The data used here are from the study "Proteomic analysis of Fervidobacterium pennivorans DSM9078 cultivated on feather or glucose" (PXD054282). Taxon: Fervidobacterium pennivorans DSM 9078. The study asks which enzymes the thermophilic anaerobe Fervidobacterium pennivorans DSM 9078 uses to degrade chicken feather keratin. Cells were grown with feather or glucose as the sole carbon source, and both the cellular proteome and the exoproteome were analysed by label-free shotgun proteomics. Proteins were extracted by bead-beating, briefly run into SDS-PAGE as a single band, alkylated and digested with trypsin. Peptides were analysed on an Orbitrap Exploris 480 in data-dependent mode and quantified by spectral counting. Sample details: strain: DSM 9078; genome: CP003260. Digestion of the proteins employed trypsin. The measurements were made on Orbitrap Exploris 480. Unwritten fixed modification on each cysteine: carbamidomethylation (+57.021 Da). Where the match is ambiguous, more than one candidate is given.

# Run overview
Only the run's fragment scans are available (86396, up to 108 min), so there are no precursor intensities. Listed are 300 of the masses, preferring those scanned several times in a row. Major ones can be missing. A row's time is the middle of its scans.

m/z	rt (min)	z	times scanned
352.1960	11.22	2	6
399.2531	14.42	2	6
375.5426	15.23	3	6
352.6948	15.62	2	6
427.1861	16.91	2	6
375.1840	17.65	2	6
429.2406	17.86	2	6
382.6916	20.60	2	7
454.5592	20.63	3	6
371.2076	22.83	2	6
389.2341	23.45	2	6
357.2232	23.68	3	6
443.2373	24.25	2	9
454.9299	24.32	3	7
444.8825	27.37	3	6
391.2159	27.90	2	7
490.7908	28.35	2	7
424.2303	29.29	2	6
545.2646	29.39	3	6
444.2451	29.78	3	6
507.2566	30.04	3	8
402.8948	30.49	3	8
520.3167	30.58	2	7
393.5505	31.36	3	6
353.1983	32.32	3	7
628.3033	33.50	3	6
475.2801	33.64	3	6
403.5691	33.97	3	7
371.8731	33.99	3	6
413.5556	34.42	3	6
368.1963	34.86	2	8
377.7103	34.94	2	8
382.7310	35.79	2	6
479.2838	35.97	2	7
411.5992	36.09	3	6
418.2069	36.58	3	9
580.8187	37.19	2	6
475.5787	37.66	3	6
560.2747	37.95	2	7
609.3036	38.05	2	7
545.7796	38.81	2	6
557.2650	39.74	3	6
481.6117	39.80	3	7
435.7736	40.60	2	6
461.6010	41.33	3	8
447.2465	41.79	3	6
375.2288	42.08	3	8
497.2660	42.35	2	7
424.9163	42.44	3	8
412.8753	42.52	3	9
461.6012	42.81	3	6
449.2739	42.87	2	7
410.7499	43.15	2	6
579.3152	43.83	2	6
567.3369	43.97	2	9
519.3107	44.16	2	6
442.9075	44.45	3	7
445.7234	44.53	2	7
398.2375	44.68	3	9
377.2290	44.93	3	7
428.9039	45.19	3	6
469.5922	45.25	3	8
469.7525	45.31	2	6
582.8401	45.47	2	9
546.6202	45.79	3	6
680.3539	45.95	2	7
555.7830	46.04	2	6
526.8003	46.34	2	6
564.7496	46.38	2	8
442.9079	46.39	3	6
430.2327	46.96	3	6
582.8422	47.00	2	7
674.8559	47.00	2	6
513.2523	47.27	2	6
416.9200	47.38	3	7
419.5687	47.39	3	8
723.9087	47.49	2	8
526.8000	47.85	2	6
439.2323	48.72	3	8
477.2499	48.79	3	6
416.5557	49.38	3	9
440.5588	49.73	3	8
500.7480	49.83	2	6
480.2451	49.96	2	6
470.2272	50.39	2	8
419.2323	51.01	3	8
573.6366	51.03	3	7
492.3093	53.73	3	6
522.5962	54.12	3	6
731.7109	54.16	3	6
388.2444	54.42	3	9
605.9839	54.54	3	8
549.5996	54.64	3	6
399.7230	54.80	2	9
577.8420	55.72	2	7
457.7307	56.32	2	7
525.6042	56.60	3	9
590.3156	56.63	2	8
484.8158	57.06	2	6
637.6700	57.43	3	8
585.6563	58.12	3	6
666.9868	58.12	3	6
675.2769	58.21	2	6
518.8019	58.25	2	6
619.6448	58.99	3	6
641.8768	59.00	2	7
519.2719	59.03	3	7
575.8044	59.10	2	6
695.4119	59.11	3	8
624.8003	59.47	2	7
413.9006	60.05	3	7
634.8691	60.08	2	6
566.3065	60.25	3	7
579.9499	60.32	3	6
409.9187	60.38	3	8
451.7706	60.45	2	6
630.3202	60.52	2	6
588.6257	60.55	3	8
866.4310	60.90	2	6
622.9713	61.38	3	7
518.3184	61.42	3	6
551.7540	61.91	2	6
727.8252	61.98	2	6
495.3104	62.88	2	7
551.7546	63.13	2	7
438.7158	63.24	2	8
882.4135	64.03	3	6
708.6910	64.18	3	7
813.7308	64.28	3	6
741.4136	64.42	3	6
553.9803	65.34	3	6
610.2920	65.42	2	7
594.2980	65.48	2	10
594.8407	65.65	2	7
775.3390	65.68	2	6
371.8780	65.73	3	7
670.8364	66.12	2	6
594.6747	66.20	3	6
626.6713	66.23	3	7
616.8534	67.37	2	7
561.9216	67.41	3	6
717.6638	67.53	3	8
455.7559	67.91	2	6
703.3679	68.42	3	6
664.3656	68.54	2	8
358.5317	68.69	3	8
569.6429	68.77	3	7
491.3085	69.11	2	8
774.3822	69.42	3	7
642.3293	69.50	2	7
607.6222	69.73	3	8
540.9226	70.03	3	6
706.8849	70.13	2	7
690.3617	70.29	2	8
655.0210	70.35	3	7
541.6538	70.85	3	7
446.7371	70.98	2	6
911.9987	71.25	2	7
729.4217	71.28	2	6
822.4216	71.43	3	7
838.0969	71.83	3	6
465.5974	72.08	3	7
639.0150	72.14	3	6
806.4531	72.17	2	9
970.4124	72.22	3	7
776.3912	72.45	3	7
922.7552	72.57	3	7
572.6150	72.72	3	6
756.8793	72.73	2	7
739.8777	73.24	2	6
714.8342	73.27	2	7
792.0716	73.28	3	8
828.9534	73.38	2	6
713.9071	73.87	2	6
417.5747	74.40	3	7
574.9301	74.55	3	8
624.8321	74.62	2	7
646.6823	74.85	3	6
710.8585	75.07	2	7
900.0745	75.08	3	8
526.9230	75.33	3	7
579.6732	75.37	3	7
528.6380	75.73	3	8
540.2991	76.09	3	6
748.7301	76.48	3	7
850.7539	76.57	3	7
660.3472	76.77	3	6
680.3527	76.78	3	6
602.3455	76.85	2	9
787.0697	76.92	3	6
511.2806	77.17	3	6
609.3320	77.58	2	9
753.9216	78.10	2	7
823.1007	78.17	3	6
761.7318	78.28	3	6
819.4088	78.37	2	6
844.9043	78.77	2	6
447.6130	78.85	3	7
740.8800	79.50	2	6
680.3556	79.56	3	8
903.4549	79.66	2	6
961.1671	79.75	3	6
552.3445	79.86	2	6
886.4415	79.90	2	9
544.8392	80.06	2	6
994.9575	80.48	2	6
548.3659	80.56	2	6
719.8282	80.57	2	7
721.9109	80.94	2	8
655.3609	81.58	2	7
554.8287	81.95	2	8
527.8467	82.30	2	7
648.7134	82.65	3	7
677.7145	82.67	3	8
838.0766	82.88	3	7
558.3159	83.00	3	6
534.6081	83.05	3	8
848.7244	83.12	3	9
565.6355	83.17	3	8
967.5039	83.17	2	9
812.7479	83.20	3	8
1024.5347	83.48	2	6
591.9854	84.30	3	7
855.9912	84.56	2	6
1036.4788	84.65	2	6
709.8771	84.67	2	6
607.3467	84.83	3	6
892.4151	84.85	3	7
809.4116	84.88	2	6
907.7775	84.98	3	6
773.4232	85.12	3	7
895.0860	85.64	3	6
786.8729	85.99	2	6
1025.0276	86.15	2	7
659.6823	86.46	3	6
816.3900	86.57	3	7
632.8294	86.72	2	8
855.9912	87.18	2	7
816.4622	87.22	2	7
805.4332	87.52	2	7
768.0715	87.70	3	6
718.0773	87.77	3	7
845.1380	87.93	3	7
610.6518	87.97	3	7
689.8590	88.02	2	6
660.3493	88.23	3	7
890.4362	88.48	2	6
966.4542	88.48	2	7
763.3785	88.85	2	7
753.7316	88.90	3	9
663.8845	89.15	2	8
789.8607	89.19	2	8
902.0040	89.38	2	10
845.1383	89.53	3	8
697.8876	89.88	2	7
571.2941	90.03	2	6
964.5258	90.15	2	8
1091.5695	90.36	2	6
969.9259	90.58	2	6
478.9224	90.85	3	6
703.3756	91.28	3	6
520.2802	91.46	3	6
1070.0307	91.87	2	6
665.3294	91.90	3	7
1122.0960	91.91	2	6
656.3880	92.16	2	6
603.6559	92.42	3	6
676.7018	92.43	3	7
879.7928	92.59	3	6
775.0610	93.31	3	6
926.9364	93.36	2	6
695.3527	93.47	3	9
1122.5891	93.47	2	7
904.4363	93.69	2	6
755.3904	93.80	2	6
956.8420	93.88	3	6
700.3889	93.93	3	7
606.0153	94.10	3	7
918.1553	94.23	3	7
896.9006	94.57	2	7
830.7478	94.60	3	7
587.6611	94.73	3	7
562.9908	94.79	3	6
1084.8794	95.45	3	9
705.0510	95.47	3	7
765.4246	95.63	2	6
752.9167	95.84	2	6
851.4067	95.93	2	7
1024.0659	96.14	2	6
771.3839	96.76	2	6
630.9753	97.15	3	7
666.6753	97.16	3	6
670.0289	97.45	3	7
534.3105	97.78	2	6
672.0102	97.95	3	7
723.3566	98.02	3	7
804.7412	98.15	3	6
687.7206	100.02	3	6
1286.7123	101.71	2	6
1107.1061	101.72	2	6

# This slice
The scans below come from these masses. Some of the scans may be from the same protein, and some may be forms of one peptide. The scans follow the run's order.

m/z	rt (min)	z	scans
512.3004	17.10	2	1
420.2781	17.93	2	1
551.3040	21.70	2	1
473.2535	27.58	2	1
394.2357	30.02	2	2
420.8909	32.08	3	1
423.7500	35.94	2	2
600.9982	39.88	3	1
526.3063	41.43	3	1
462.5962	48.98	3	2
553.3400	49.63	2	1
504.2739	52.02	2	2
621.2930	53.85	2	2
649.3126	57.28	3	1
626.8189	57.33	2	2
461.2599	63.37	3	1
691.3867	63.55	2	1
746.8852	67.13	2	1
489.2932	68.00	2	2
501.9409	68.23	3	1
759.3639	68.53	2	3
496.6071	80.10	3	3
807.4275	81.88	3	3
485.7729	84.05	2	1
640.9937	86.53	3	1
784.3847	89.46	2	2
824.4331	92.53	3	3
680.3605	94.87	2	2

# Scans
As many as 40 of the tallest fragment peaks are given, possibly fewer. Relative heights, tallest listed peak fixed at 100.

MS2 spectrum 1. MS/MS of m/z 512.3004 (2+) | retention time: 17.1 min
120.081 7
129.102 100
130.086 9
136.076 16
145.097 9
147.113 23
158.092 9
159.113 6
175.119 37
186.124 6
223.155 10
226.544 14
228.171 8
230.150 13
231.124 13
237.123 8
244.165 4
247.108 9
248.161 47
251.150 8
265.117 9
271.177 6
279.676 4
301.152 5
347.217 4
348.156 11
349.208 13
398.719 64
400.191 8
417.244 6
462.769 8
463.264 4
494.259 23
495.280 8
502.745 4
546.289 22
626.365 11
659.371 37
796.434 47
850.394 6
Suggested sequence: VKHIEIER
Chance of being right: 0.98
Explained peaks: 398.719 [y6++] | 796.434 [y6+] | 659.371 [y5+] | 175.119 [y1+] | 546.289 [y4+] | 158.092 [y1-NH3+] | 228.171 [b2+] | 462.769 [y7++] | 417.244 [y3+] | 347.217 [b3-H2O+]

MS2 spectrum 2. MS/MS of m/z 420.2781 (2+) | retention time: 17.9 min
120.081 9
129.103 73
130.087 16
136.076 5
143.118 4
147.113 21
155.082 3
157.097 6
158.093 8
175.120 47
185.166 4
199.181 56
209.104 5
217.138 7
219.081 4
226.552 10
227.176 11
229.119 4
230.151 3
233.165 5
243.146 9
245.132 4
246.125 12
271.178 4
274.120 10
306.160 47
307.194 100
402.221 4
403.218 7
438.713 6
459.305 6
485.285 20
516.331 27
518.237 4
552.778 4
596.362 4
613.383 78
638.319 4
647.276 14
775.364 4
Suggested sequence: no reliable match

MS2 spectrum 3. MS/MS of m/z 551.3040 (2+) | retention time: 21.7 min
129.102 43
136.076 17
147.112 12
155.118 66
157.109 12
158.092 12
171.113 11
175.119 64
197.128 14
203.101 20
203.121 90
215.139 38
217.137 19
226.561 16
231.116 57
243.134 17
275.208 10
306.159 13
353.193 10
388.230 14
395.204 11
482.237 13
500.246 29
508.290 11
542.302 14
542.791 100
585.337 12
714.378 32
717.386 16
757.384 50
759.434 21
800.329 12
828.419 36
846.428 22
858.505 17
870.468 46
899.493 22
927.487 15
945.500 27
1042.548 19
Suggested sequence: RVESLENVR
Chance of being right: 0.99
Explained peaks: 542.791 [p-NH3++] | 175.119 [y1+] | 828.419 [b7+] | 714.378 [b6+] | 500.246 [y4-NH3+] | 945.500 [y8+] | 899.493 [a8+] | 846.428 [y7+] | 717.386 [y6+] | 927.487 [b8+] | 388.230 [y3+] | 542.302 [p-H2O++] | 158.092 [y1-NH3+] | 157.109 [y1-H2O+] | 585.337 [b5+]

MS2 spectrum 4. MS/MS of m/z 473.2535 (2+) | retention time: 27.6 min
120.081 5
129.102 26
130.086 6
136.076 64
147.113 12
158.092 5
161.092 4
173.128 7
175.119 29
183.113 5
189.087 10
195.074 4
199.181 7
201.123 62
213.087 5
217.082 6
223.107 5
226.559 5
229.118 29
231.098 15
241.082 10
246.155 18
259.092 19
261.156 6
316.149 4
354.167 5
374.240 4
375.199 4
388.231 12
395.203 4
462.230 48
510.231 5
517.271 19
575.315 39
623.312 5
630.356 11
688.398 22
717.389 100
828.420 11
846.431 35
Relative to scan 3, this peptide measures about 156.10 Da lighter. Shared peaks include scan 3's y1+, y3+, y6+ and y7+.
Suggested sequence: VESLENVR
Chance of being right: 0.99
Explained peaks: 717.389 [y6+] | 201.123 [a2+] | 846.431 [y7+] | 175.119 [y1+] | 229.118 [b2+] | 517.271 [y4+] | 388.231 [y3+] | 828.420 [y7-H2O+] | 630.356 [y5+] | 189.087 [ES-CO internal] | 217.082 [ES internal] | 158.092 [y1-NH3+] | 316.149 [b3+]
Apparently also in the isolation window: EEIISEAR (2+), giving 246.155 [y2+] | 259.092 [b2+] | 375.199 [y3+] | 462.230 [y4+] | 575.315 [y5+] | 688.398 [y6+]

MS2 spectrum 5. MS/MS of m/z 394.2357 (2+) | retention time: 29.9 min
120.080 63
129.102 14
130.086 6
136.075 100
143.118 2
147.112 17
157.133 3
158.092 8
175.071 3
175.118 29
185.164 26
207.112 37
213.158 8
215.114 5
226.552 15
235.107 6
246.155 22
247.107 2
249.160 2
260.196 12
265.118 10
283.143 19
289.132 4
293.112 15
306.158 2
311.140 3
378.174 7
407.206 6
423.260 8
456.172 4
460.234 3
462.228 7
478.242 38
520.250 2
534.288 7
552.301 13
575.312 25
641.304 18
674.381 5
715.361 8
Suggested sequence: LVITDAR
Chance of being right: 0.99
Explained peaks: 175.118 [y1+] | 185.164 [a2+] | 575.312 [y5+] | 246.155 [y2+] | 213.158 [b2+] | 158.092 [y1-NH3+] | 462.228 [y4+] | 674.381 [y6+]

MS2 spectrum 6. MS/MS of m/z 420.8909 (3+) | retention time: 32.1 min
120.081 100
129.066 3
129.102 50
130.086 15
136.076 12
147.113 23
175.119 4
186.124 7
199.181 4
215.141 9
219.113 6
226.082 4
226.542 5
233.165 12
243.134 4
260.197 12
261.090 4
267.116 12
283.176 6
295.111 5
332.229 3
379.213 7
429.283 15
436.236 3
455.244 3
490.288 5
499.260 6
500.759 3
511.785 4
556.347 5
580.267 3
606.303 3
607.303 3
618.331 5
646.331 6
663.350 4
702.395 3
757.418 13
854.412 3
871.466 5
Suggested sequence: FLENPDREIK
Chance of being right: 0.99
Explained peaks: 120.081 [imm(F)] | 129.102 [y1-H2O+] | 147.113 [y1+] | 130.086 [y1-NH3+] | 757.418 [y6+] | 233.165 [a2+] | 260.197 [y2+] | 215.141 [LE-CO internal] | 379.213 [y6++] | 871.466 [y7+] | 243.134 [LE internal] | 500.759 [y8++] | 436.236 [y7++] | 854.412 [b7-H2O+]

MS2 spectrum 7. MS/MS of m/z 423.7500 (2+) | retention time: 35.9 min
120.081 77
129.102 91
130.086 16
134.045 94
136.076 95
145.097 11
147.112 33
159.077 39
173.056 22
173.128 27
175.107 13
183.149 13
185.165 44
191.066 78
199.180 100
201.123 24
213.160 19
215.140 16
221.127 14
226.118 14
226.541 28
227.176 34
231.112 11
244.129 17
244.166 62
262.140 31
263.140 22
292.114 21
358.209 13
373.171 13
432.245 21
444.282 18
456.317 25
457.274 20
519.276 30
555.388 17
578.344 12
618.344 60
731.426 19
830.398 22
Suggested sequence: KLTIVTGD
Chance of being right: 0.98
Explained peaks: 134.045 [y1+] | 191.066 [y2+] | 456.317 [b4+] | 173.056 [y2-H2O+] | 292.114 [y3+] | 555.388 [b5+] | 373.171 [y4-H2O+]

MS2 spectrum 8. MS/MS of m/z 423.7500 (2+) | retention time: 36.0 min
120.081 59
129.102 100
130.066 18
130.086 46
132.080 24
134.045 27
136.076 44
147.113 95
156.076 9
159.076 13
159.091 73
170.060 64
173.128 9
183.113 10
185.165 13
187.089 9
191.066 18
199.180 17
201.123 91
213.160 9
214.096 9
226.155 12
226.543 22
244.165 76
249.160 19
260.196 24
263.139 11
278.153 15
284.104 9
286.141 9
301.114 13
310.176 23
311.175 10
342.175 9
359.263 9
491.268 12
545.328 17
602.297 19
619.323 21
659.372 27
Suggested sequence: no reliable match

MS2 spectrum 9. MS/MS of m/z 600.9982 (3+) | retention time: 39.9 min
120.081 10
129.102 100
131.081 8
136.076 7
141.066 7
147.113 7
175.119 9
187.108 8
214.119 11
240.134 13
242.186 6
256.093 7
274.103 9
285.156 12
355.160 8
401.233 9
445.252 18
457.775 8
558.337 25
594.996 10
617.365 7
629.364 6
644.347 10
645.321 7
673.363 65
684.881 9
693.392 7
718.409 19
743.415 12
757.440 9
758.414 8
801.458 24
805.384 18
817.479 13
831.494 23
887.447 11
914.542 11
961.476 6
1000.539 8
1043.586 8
Suggested sequence: GTEKQTLELKDLAQAR
Chance of being right: 0.99
Explained peaks: 673.363 [y6+] | 558.337 [y5+] | 801.458 [y7+] | 445.252 [y4+] | 914.542 [y8+] | 887.447 [b8+] | 594.996 [p-H2O+++] | 401.233 [y7++] | 175.119 [y1+] | 757.440 [y13++] | 684.881 [y12-NH3++] | 1000.539 [b9+] | 457.775 [y8++] | 131.081 [a2+] | 1043.586 [y9+] | 693.392 [y12++] | 645.321 [b6+] | 141.066 [b2-H2O+] | 242.186 [LK internal] | 629.364 [y11++]

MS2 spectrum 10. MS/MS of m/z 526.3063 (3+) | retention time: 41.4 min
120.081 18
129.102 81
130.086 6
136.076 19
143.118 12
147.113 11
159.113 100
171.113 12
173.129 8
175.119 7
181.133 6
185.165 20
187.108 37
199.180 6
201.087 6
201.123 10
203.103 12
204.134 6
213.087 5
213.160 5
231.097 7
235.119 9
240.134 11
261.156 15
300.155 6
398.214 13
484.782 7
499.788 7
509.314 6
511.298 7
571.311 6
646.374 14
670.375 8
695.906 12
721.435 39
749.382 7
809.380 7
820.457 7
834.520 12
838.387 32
Suggested sequence: SVVAEEKLPLLHNK
Chance of being right: 0.99
Explained peaks: 159.113 [a2+] | 129.102 [y1-H2O+] | 721.435 [y6+] | 187.108 [b2+] | 261.156 [y2+] | 646.374 [y11++] | 398.214 [y3+] | 834.520 [y7+] | 171.113 [VA internal] | 143.118 [VA-CO internal] | 695.906 [y12++] | 147.113 [y1+] | 511.298 [y4+] | 201.087 [AE internal] | 130.086 [y1-NH3+] | 300.155 [VAE internal]

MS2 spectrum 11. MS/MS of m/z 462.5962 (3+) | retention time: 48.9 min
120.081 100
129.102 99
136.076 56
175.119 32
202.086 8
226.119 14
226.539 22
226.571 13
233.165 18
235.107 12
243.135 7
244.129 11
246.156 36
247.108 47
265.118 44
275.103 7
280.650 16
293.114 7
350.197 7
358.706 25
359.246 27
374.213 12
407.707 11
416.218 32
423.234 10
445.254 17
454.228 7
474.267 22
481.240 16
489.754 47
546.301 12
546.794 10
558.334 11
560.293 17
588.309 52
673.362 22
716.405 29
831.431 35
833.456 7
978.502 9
Against scan 9, the neutral mass is about 415.21 Da lighter. The peaks in common include scan 9's y1+, y4+, y5+ and y6+.
Suggested sequence: QTLELKDLAQAR
Chance of being right: 0.90
Explained peaks: 246.156 [y2+] | 175.119 [y1+] | 673.362 [y6+] | 445.254 [y4+] | 374.213 [y3+] | 558.334 [y5+] | 454.228 [b4-H2O+]
Apparently also in the isolation window: EYLFDKNDIAR (3+), giving 293.114 [b2+] | 474.267 [y4+] | 588.309 [y5+] | 716.405 [y6+] | 831.431 [y7+] | 978.502 [y8+]

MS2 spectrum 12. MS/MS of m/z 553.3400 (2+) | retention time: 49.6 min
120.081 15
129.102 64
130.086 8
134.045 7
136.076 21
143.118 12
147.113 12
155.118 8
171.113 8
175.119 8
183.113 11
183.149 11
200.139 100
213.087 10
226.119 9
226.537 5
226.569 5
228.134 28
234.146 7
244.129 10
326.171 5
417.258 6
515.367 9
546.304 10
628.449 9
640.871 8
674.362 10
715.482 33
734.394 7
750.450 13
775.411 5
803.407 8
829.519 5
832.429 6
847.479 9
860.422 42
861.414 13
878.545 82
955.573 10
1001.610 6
Suggested sequence: NIYSLVIRK
Chance of being right: 0.99
Explained peaks: 200.139 [a2+] | 878.545 [y7+] | 129.102 [y1-H2O+] | 715.482 [y6+] | 228.134 [b2+] | 136.076 [imm(Y)] | 147.113 [y1+] | 515.367 [y4+] | 628.449 [y5+] | 130.086 [y1-NH3+]

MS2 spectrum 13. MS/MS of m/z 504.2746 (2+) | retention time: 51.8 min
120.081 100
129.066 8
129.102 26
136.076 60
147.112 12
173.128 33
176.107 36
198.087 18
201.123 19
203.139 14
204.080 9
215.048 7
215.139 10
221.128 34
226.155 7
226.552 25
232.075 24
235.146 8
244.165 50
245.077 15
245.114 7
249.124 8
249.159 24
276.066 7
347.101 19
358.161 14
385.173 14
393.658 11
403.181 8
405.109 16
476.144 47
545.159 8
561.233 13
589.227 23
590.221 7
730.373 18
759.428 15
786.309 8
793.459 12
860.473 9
Suggested sequence: FTSDISIPK
Chance of being right: 0.75
Explained peaks: 120.081 [imm(F)] | 244.165 [y2+] | 221.128 [a2+] | 129.102 [y1-H2O+] | 759.428 [y7+] | 147.112 [y1+] | 860.473 [y8+] | 403.181 [SDIS internal] | 249.124 [b2+] | 226.155 [y2-H2O+]

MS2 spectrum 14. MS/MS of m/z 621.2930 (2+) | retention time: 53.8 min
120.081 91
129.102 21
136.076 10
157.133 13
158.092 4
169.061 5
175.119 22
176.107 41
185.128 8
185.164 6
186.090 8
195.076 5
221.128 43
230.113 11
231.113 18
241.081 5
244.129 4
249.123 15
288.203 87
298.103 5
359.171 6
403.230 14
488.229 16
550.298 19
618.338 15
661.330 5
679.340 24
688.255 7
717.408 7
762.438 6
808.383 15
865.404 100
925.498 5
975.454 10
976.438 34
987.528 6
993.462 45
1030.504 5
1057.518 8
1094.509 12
Suggested sequence: FTQGEEFDLR
Chance of being right: 0.99
Explained peaks: 865.404 [y7+] | 120.081 [imm(F)] | 288.203 [y2+] | 993.462 [y8+] | 221.128 [a2+] | 976.438 [y8-NH3+] | 679.340 [y5+] | 175.119 [y1+] | 550.298 [y4+] | 231.113 [b2-H2O+] | 488.229 [y8-H2O++] | 249.123 [b2+] | 808.383 [y6+] | 403.230 [y3+] | 1094.509 [y9+] | 230.113 [TQ internal] | 975.454 [y8-H2O+] | 359.171 [b3-H2O+] | 661.330 [y5-H2O+] | 158.092 [y1-NH3+]

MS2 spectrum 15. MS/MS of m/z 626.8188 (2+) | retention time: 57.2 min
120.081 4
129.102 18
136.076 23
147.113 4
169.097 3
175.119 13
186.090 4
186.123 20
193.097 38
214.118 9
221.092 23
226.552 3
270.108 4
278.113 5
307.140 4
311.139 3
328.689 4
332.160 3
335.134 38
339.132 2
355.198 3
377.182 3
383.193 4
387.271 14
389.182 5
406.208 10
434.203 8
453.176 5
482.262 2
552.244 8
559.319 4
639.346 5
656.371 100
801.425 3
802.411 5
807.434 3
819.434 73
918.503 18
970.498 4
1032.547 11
Suggested sequence: GYNVYPGDIVR
Chance of being right: 0.99
Explained peaks: 656.371 [y6+] | 819.434 [y7+] | 335.134 [b3+] | 193.097 [a2+] | 221.092 [b2+] | 136.076 [imm(Y)] | 186.123 [NV-CO internal] | 918.503 [y8+] | 387.271 [y3+] | 175.119 [y1+] | 1032.547 [y9+] | 406.208 [a4+] | 214.118 [NV internal] | 434.203 [b4+] | 802.411 [y7-NH3+] | 639.346 [y6-NH3+] | 278.113 [YN internal] | 559.319 [y5+] | 307.140 [a3+] | 383.193 [PGDI internal] | 328.689 [y6++] | 270.108 [PGD internal] | 801.425 [y7-H2O+] | 377.182 [YNV internal] | 482.262 [PGDIV internal]

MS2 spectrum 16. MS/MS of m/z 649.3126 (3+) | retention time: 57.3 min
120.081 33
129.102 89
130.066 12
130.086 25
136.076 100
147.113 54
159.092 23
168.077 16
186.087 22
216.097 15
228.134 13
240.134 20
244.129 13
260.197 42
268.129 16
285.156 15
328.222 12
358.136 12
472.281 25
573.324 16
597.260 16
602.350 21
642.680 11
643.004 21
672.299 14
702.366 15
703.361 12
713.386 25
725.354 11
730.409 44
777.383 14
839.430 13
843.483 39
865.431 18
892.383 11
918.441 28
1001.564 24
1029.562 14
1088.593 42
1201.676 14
Suggested sequence: NTGRVQFDYYETPDLK
Chance of being right: 0.99
Explained peaks: 136.076 [imm(Y)] | 129.102 [y1-H2O+] | 147.113 [y1+] | 260.197 [y2+] | 120.081 [imm(F)] | 918.441 [b8+] | 130.086 [y1-NH3+] | 472.281 [y4+] | 865.431 [y7+] | 573.324 [y5+] | 216.097 [b2+] | 702.366 [y6+]
Apparently also in the isolation window: QGVSQDKLSGTIQNDILK (3+), giving 186.087 [b2+] | 285.156 [b3+] | 602.350 [y5+] | 730.409 [y6+] | 1001.564 [y9+] | 1088.593 [y10+] | 1201.676 [y11+]

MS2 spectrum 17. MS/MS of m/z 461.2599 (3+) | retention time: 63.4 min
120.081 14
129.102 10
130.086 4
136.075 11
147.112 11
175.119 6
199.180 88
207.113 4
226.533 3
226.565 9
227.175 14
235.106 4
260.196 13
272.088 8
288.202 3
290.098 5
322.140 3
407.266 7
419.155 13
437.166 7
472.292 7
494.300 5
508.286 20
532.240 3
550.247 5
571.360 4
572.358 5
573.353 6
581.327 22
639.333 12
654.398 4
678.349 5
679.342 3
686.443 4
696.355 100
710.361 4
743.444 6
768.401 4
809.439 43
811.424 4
Suggested sequence: KPVFVTAMGYIR
Chance of being right: 0.99
Explained peaks: 508.286 [y4+] | 120.081 [imm(F)] | 639.333 [y5+] | 136.075 [imm(Y)] | 472.292 [b4+] | 175.119 [y1+] | 743.444 [b7+] | 710.361 [y6+] | 654.398 [b6-H2O+] | 571.360 [b5+] | 288.202 [y2+]
Apparently also in the isolation window: LLDSSFLK (2+), giving 147.112 [y1+] | 227.175 [b2+] | 260.196 [y2+] | 407.266 [y3+] | 494.300 [y4+] | 581.327 [y5+] | 696.355 [y6+] | 809.439 [y7+]

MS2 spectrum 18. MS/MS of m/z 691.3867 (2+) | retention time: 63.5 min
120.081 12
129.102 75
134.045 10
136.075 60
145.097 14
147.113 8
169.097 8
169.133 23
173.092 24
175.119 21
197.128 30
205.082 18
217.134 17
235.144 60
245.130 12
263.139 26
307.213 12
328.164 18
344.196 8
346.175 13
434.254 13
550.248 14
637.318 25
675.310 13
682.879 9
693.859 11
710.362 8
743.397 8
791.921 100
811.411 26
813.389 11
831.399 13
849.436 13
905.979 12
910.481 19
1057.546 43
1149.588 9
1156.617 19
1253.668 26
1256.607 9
Suggested sequence: KPVFVTAMGYIR
Chance of being right: 0.99
Explained peaks: 136.075 [imm(Y)] | 1057.546 [y9+] | 811.411 [y7+] | 1253.668 [y11+] | 175.119 [y1+] | 910.481 [y8+] | 1156.617 [y10+] | 307.213 [b3-H2O+] | 120.081 [imm(F)] | 682.879 [p-NH3++] | 344.196 [PVF internal] | 710.362 [y6+]

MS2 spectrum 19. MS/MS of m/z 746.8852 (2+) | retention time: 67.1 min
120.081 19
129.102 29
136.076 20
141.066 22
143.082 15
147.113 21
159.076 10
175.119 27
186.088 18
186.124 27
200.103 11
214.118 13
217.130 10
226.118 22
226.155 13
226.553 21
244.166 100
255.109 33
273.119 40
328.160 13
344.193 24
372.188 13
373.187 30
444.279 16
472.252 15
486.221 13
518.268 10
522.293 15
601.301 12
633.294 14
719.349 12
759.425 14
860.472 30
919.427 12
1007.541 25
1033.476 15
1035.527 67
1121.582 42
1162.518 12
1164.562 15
Suggested sequence: GTNVNFTSDISIPK
Chance of being right: 0.99
Explained peaks: 244.166 [y2+] | 1121.582 [y10+] | 273.119 [b3+] | 255.109 [b3-H2O+] | 860.472 [y8+] | 129.102 [y1-H2O+] | 186.124 [NV-CO internal] | 1007.541 [y9+] | 344.193 [a4+] | 141.066 [b2-H2O+] | 147.113 [y1+] | 120.081 [imm(F)] | 444.279 [y4+] | 759.425 [y7+] | 633.294 [b6+] | 372.188 [b4+] | 214.118 [NV internal] | 328.160 [NVN internal] | 226.155 [y2-H2O+] | 159.076 [b2+]

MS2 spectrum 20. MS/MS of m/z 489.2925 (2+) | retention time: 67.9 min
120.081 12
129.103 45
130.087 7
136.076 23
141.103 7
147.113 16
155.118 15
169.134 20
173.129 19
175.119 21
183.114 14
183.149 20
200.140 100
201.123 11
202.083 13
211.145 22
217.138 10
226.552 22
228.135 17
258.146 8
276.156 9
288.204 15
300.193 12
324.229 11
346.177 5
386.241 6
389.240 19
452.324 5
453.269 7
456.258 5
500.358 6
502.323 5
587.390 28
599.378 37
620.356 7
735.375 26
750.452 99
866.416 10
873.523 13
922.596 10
Compared with scan 12, this peptide measures about 128.10 Da lighter. Recurring here: scan 12's b2+. Moved by the same mass: that scan's y5+ to 500.358 (y4+ here), y6+ to 587.390 (y5+ here), y7+ to 750.452 (y6+ here).
Suggested sequence: NIYSLVIR
Chance of being right: 0.99
Explained peaks: 200.140 [a2+] | 750.452 [y6+] | 587.390 [y5+] | 136.076 [imm(Y)] | 175.119 [y1+] | 173.129 [SL-CO internal] | 228.135 [b2+] | 288.204 [y2+] | 183.114 [SL-H2O internal] | 300.193 [SLV internal] | 201.123 [SL internal] | 500.358 [y4+]

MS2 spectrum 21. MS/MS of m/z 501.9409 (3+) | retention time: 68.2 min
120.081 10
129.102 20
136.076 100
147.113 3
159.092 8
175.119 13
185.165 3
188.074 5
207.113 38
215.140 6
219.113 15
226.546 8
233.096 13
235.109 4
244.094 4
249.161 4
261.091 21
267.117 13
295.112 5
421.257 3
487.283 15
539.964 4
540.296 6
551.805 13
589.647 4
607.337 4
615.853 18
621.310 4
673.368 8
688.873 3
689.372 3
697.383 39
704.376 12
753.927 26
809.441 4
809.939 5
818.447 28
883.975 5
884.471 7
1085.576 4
Suggested sequence: VIM[+15.9949]NFPIPWDKK
Chance of being right: 0.90
Explained peaks: 129.102 [y1-H2O+] | 120.081 [imm(F)] | 673.368 [y5+] | 159.092 [imm(W)] | 621.310 [b5+] | 185.165 [a2+] | 147.113 [y1+]

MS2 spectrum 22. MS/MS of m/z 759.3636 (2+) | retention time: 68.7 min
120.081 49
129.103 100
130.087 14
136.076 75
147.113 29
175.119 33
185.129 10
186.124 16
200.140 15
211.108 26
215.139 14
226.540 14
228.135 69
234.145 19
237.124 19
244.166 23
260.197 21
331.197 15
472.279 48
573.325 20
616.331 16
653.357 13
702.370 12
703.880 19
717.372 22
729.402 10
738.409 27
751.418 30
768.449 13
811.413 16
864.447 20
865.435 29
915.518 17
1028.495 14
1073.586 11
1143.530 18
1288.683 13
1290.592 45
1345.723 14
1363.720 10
Against scan 16, the neutral mass is about 428.20 Da lighter. Shared peaks include scan 16's y1+, y2+, y4+, y5+, y6+ and y7+.
Suggested sequence: VQFDYYETPDLK
Chance of being right: 0.99
Explained peaks: 129.103 [y1-H2O+] | 136.076 [imm(Y)] | 228.135 [b2+] | 120.081 [imm(F)] | 472.279 [y4+] | 1290.592 [y10+] | 147.113 [y1+] | 865.435 [y7+] | 211.108 [b2-NH3+] | 260.197 [y2+] | 573.325 [y5+] | 1143.530 [y9+] | 200.140 [a2+] | 1028.495 [y8+] | 130.087 [y1-NH3+] | 702.370 [y6+]

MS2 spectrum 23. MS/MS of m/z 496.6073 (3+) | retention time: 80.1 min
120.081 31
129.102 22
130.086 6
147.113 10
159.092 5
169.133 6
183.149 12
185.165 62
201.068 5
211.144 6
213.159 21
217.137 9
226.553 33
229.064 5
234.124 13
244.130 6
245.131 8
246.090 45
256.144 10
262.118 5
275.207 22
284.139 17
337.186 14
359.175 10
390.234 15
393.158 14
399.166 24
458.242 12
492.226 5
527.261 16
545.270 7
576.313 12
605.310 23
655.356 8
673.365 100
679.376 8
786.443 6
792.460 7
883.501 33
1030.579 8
Against scan 21, the neutral mass is about 16.00 Da lighter. The peaks in common include scan 21's y1+ and y5+. Shifted by that mass: that scan's b5+ to 605.310.
Suggested sequence: VIMNFPIPWDKK
Chance of being right: 0.99
Explained peaks: 673.365 [y5+] | 185.165 [a2+] | 246.090 [MN internal] | 883.501 [y7+] | 120.081 [imm(F)] | 399.166 [PWD internal] | 605.310 [b5+] | 275.207 [y2+] | 129.102 [y1-H2O+] | 213.159 [b2+] | 284.139 [PW internal] | 527.261 [PWDK internal] | 390.234 [y3+] | 337.186 [y5++] | 393.158 [MNF internal] | 234.124 [NF-CO internal] | 576.313 [y4+] | 458.242 [b4+] | 183.149 [PI-CO internal] | 359.175 [IMN internal] | 256.144 [PW-CO internal] | 147.113 [y1+] | 217.137 [IM-CO internal] | 245.131 [IM internal] | 655.356 [y5-H2O+] | 130.086 [y1-NH3+] | 211.144 [PI internal] | 244.130 [DK internal] | 786.443 [y6+] | 159.092 [imm(W)] | 262.118 [NF internal]

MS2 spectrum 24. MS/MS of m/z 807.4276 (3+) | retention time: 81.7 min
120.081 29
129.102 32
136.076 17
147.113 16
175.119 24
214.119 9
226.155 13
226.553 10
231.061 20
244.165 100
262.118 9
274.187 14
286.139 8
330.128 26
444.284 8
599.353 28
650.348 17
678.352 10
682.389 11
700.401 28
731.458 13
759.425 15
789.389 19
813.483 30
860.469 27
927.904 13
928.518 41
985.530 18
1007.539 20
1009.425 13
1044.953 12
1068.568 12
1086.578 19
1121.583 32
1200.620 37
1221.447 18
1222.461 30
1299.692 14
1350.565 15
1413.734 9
Relative to scan 19, the neutral mass is about 927.51 Da heavier. The peaks in common include that scan's y1+, y2+, y4+, y7+, y8+, y9+ and y10+. Shifted by that mass: scan 19's b2+ to 1086.578 (b10+ here), b3+ to 1200.620 (b11+ here), b4+ to 1299.692 (b12+ here).
Suggested sequence: RIESITLDGTNVNFTSDISIPK
Chance of being right: 0.99
Explained peaks: 244.165 [y2+] | 928.518 [b8+] | 1200.620 [b11+] | 129.102 [y1-H2O+] | 1121.583 [y10+] | 813.483 [b7+] | 120.081 [imm(F)] | 700.401 [b6+] | 599.353 [b5+] | 860.469 [y8+] | 1007.539 [y9+] | 1086.578 [b10+] | 985.530 [b9+] | 650.348 [b12++] | 147.113 [y1+] | 759.425 [y7+] | 1299.692 [b12+] | 226.155 [y2-H2O+] | 1068.568 [b10-H2O+] | 682.389 [b6-H2O+] | 214.119 [NV internal] | 1413.734 [b13+] | 262.118 [NF internal] | 444.284 [y4+] | 286.139 [LDG internal]

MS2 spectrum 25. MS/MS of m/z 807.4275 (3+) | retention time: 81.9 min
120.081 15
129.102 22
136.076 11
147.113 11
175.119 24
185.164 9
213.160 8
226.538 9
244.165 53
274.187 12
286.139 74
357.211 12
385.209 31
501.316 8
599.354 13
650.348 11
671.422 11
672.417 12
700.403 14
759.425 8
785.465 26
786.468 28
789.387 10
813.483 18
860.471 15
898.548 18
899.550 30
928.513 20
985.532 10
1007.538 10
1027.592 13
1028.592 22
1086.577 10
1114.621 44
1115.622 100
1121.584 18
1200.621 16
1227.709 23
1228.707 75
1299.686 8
Same precursor as scan 24 and at about the same time. Recurring here: scan 24's b12+, b12++, y1+, y2+, y7+, y8+, y9+ and y10+.
Suggested sequence: RIESITLDGTNVNFTSDISIPK
Chance of being right: 0.99
Explained peaks: 286.139 [LDG internal] | 244.165 [y2+] | 129.102 [y1-H2O+] | 928.513 [b8+] | 1121.584 [y10+] | 813.483 [b7+] | 1200.621 [b11+] | 120.081 [imm(F)] | 860.471 [y8+] | 700.403 [b6+] | 599.354 [b5+] | 147.113 [y1+] | 650.348 [b12++] | 985.532 [b9+] | 1086.577 [b10+] | 1007.538 [y9+] | 1299.686 [b12+] | 759.425 [y7+]

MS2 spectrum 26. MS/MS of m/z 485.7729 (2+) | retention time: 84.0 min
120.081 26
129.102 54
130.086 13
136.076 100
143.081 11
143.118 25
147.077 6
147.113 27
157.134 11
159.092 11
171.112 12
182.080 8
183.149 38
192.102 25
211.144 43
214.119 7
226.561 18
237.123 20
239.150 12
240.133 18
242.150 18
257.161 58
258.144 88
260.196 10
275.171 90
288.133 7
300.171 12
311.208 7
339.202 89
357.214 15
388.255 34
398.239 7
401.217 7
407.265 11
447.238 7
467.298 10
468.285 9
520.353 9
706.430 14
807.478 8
Suggested sequence: YTWLFIK
Chance of being right: 0.99
Explained peaks: 136.076 [imm(Y)] | 129.102 [y1-H2O+] | 147.113 [y1+] | 120.081 [imm(F)] | 237.123 [a2+] | 706.430 [y5+] | 130.086 [y1-NH3+] | 159.092 [imm(W)] | 407.265 [y3+] | 260.196 [y2+] | 520.353 [y4+] | 807.478 [y6+] | 401.217 [TWL internal] | 447.238 [WLF internal]

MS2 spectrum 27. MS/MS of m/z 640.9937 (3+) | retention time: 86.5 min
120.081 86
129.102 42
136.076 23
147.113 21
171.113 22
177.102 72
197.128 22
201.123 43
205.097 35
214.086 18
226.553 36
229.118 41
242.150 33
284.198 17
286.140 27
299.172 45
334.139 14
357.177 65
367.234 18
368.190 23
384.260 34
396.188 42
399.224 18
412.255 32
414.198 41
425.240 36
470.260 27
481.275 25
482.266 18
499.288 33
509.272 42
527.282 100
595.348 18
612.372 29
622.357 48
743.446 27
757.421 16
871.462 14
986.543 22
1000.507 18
Against scan 6, the neutral mass is about 660.31 Da heavier. Shared peaks include scan 6's y1+, y6+ and y7+.
Suggested sequence: GFEVVEFLENPDREIK
Chance of being right: 0.90
Explained peaks: 120.081 [imm(F)] | 177.102 [a2+] | 357.177 [LEN internal] | 129.102 [y1-H2O+] | 205.097 [b2+] | 147.113 [y1+] | 1000.507 [y8+] | 757.421 [y6+] | 334.139 [b3+] | 871.462 [y7+]

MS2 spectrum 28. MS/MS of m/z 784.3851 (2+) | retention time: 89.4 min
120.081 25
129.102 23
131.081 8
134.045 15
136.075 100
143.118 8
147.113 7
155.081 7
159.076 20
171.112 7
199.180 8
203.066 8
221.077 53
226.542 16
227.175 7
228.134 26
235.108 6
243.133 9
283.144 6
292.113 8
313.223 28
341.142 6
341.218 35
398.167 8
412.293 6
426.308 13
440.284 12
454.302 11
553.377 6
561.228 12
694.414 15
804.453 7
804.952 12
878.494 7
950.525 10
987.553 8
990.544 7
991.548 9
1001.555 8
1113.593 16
Suggested sequence: LGGLIVGPENYYASD
Chance of being right: 0.99
Explained peaks: 136.075 [imm(Y)] | 221.077 [y2+] | 341.218 [b4+] | 313.223 [a4+] | 228.134 [b3+] | 159.076 [AS internal] | 1113.593 [b11+] | 134.045 [y1+] | 426.308 [a5+] | 454.302 [b5+] | 950.525 [b10+] | 203.066 [y2-H2O+] | 199.180 [LI-CO internal] | 143.118 [a2+] | 131.081 [AS-CO internal] | 398.167 [GPEN internal] | 292.113 [y3+] | 171.112 [b2+] | 155.081 [GP internal] | 227.175 [LI internal] | 235.108 [YA internal] | 341.142 [PEN internal]

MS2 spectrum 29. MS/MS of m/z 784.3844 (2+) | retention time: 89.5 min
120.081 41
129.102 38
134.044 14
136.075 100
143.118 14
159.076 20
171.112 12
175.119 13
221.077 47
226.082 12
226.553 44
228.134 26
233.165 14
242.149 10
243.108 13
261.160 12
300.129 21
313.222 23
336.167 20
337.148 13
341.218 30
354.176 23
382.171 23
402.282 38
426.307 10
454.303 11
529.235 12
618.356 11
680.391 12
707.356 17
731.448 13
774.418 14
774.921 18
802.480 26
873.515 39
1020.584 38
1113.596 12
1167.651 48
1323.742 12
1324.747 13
The same precursor as scan 28 and at about the same time. The peaks in common include scan 28's b2+, b3+, b4+, b5+, b11+, y1+ and y2+.
Suggested sequence: LGGLIVGPENYYASD
Chance of being right: 0.99
Explained peaks: 136.075 [imm(Y)] | 221.077 [y2+] | 341.218 [b4+] | 228.134 [b3+] | 313.222 [a4+] | 143.118 [a2+] | 134.044 [y1+] | 1113.596 [b11+] | 171.112 [b2+] | 454.303 [b5+] | 426.307 [a5+]

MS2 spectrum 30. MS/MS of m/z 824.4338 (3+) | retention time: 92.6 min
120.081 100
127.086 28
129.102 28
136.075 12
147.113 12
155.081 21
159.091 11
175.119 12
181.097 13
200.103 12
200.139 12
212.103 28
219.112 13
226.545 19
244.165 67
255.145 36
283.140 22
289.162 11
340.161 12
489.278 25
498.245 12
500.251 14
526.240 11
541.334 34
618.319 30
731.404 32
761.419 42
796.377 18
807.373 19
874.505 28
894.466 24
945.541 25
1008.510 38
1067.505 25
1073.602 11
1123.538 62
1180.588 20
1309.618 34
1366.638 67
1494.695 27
Suggested sequence: not identified

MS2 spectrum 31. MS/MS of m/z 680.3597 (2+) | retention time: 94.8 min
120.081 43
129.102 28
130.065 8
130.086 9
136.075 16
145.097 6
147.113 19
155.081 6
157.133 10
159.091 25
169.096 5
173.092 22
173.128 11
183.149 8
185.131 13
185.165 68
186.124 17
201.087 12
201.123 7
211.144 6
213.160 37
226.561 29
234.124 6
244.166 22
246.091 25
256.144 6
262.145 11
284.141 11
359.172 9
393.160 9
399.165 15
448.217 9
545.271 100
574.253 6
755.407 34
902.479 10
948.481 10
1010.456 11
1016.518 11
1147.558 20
Relative to scan 23, the neutral mass is about 128.10 Da lighter. The peaks in common include that scan's b2+ and y1+. Shifted by that mass: that scan's y4+ to 448.217 (y3+ here), y5+ to 545.271 (y4+ here), y7+ to 755.407 (y6+ here).
Suggested sequence: VIMNFPIPWDK
Chance of being right: 0.99
Explained peaks: 545.271 [y4+] | 185.165 [a2+] | 120.081 [imm(F)] | 213.160 [b2+] | 755.407 [y6+] | 129.102 [y1-H2O+] | 159.091 [imm(W)] | 246.091 [MN internal] | 1147.558 [y9+] | 147.113 [y1+] | 399.165 [PWD internal] | 284.141 [PW internal] | 1016.518 [y8+] | 902.479 [y7+] | 448.217 [y3+] | 359.172 [IMN internal] | 393.160 [MNF internal] | 130.086 [y1-NH3+] | 183.149 [PI-CO internal] | 211.144 [PI internal] | 256.144 [PW-CO internal]

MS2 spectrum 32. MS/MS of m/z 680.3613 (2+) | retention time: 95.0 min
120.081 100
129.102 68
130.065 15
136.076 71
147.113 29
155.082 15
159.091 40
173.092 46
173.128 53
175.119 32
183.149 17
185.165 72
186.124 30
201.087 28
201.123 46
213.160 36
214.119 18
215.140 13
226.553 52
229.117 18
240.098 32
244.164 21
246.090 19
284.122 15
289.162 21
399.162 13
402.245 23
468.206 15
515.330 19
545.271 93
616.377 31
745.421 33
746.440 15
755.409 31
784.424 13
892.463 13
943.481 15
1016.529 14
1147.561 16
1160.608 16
Same precursor as scan 31 and at about the same time. The peaks in common include that scan's b2+, y1+, y4+, y6+, y8+ and y9+.
Suggested sequence: VIMNFPIPWDK
Chance of being right: 0.99
Explained peaks: 120.081 [imm(F)] | 545.271 [y4+] | 185.165 [a2+] | 129.102 [y1-H2O+] | 159.091 [imm(W)] | 213.160 [b2+] | 755.409 [y6+] | 147.113 [y1+] | 1147.561 [y9+] | 1016.529 [y8+]

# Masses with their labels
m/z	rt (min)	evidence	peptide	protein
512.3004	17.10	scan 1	VKHIEIER	trmB
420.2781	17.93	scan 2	unassigned	-
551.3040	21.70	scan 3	RVESLENVR	trmB
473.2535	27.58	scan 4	VESLENVR	trmB
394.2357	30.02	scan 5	LVITDAR	trmB
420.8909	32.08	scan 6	FLENPDREIK	trmB
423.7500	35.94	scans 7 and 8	KLTIVTGD	Periplasmic protein involved in polysaccharide export (H9U9R9)
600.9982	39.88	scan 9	GTEKQTLELKDLAQAR	Periplasmic protein involved in polysaccharide export (H9U9R9)
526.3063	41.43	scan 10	SVVAEEKLPLLHNK	trmB
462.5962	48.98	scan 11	QTLELKDLAQAR	Periplasmic protein involved in polysaccharide export (H9U9R9)
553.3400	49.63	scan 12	NIYSLVIRK	trmB
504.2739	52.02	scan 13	FTSDISIPK (uncertain)	Periplasmic protein involved in polysaccharide export (H9U9R9), if the peptide is right
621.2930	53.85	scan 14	FTQGEEFDLR	Periplasmic protein involved in polysaccharide export (H9U9R9)
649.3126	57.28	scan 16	NTGRVQFDYYETPDLK	Periplasmic protein involved in polysaccharide export (H9U9R9)
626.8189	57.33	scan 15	GYNVYPGDIVR	Periplasmic protein involved in polysaccharide export (H9U9R9)
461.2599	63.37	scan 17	KPVFVTAMGYIR	Periplasmic protein involved in polysaccharide export (H9U9R9)
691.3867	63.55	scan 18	KPVFVTAMGYIR	Periplasmic protein involved in polysaccharide export (H9U9R9)
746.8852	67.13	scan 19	GTNVNFTSDISIPK	Periplasmic protein involved in polysaccharide export (H9U9R9)
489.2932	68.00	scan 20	NIYSLVIR	trmB
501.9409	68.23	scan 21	VIM[+15.9949]NFPIPWDKK	trmB
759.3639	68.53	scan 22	VQFDYYETPDLK	Periplasmic protein involved in polysaccharide export (H9U9R9)
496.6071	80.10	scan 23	VIMNFPIPWDKK	trmB
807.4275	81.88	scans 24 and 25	RIESITLDGTNVNFTSDISIPK	Periplasmic protein involved in polysaccharide export (H9U9R9)
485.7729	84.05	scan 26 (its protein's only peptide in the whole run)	YTWLFIK	Gluconolactonase (H9UBN4) (rests on one peptide)
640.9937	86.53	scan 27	GFEVVEFLENPDREIK	trmB
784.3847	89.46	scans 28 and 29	LGGLIVGPENYYASD	Periplasmic protein involved in polysaccharide export (H9U9R9)
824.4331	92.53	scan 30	unassigned	-
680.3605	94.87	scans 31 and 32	VIMNFPIPWDK	trmB

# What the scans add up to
- Scans 1, 3, 4, 5, 6, 10, 12, 20, 21, 23, 27, 31 and 32: 11 peptides of tRNA (guanine-N(7)-)-methyltransferase (trmB, H9UCX0). These scans cover residues 76-91, 106-117, 164-179, 192-208 and 221-234 of its 321 residues.
- Scans 7, 9, 11, 14, 15, 16, 17, 18, 19, 22, 24, 25, 28 and 29: 11 peptides of Periplasmic protein involved in polysaccharide export (Ferpe_0100, H9U9R9). These scans cover residues 762-783, 793-820, 826-840, 898-907, 923-930 and 1002-1028 of its 1148 residues. Scan 13 may belong here too.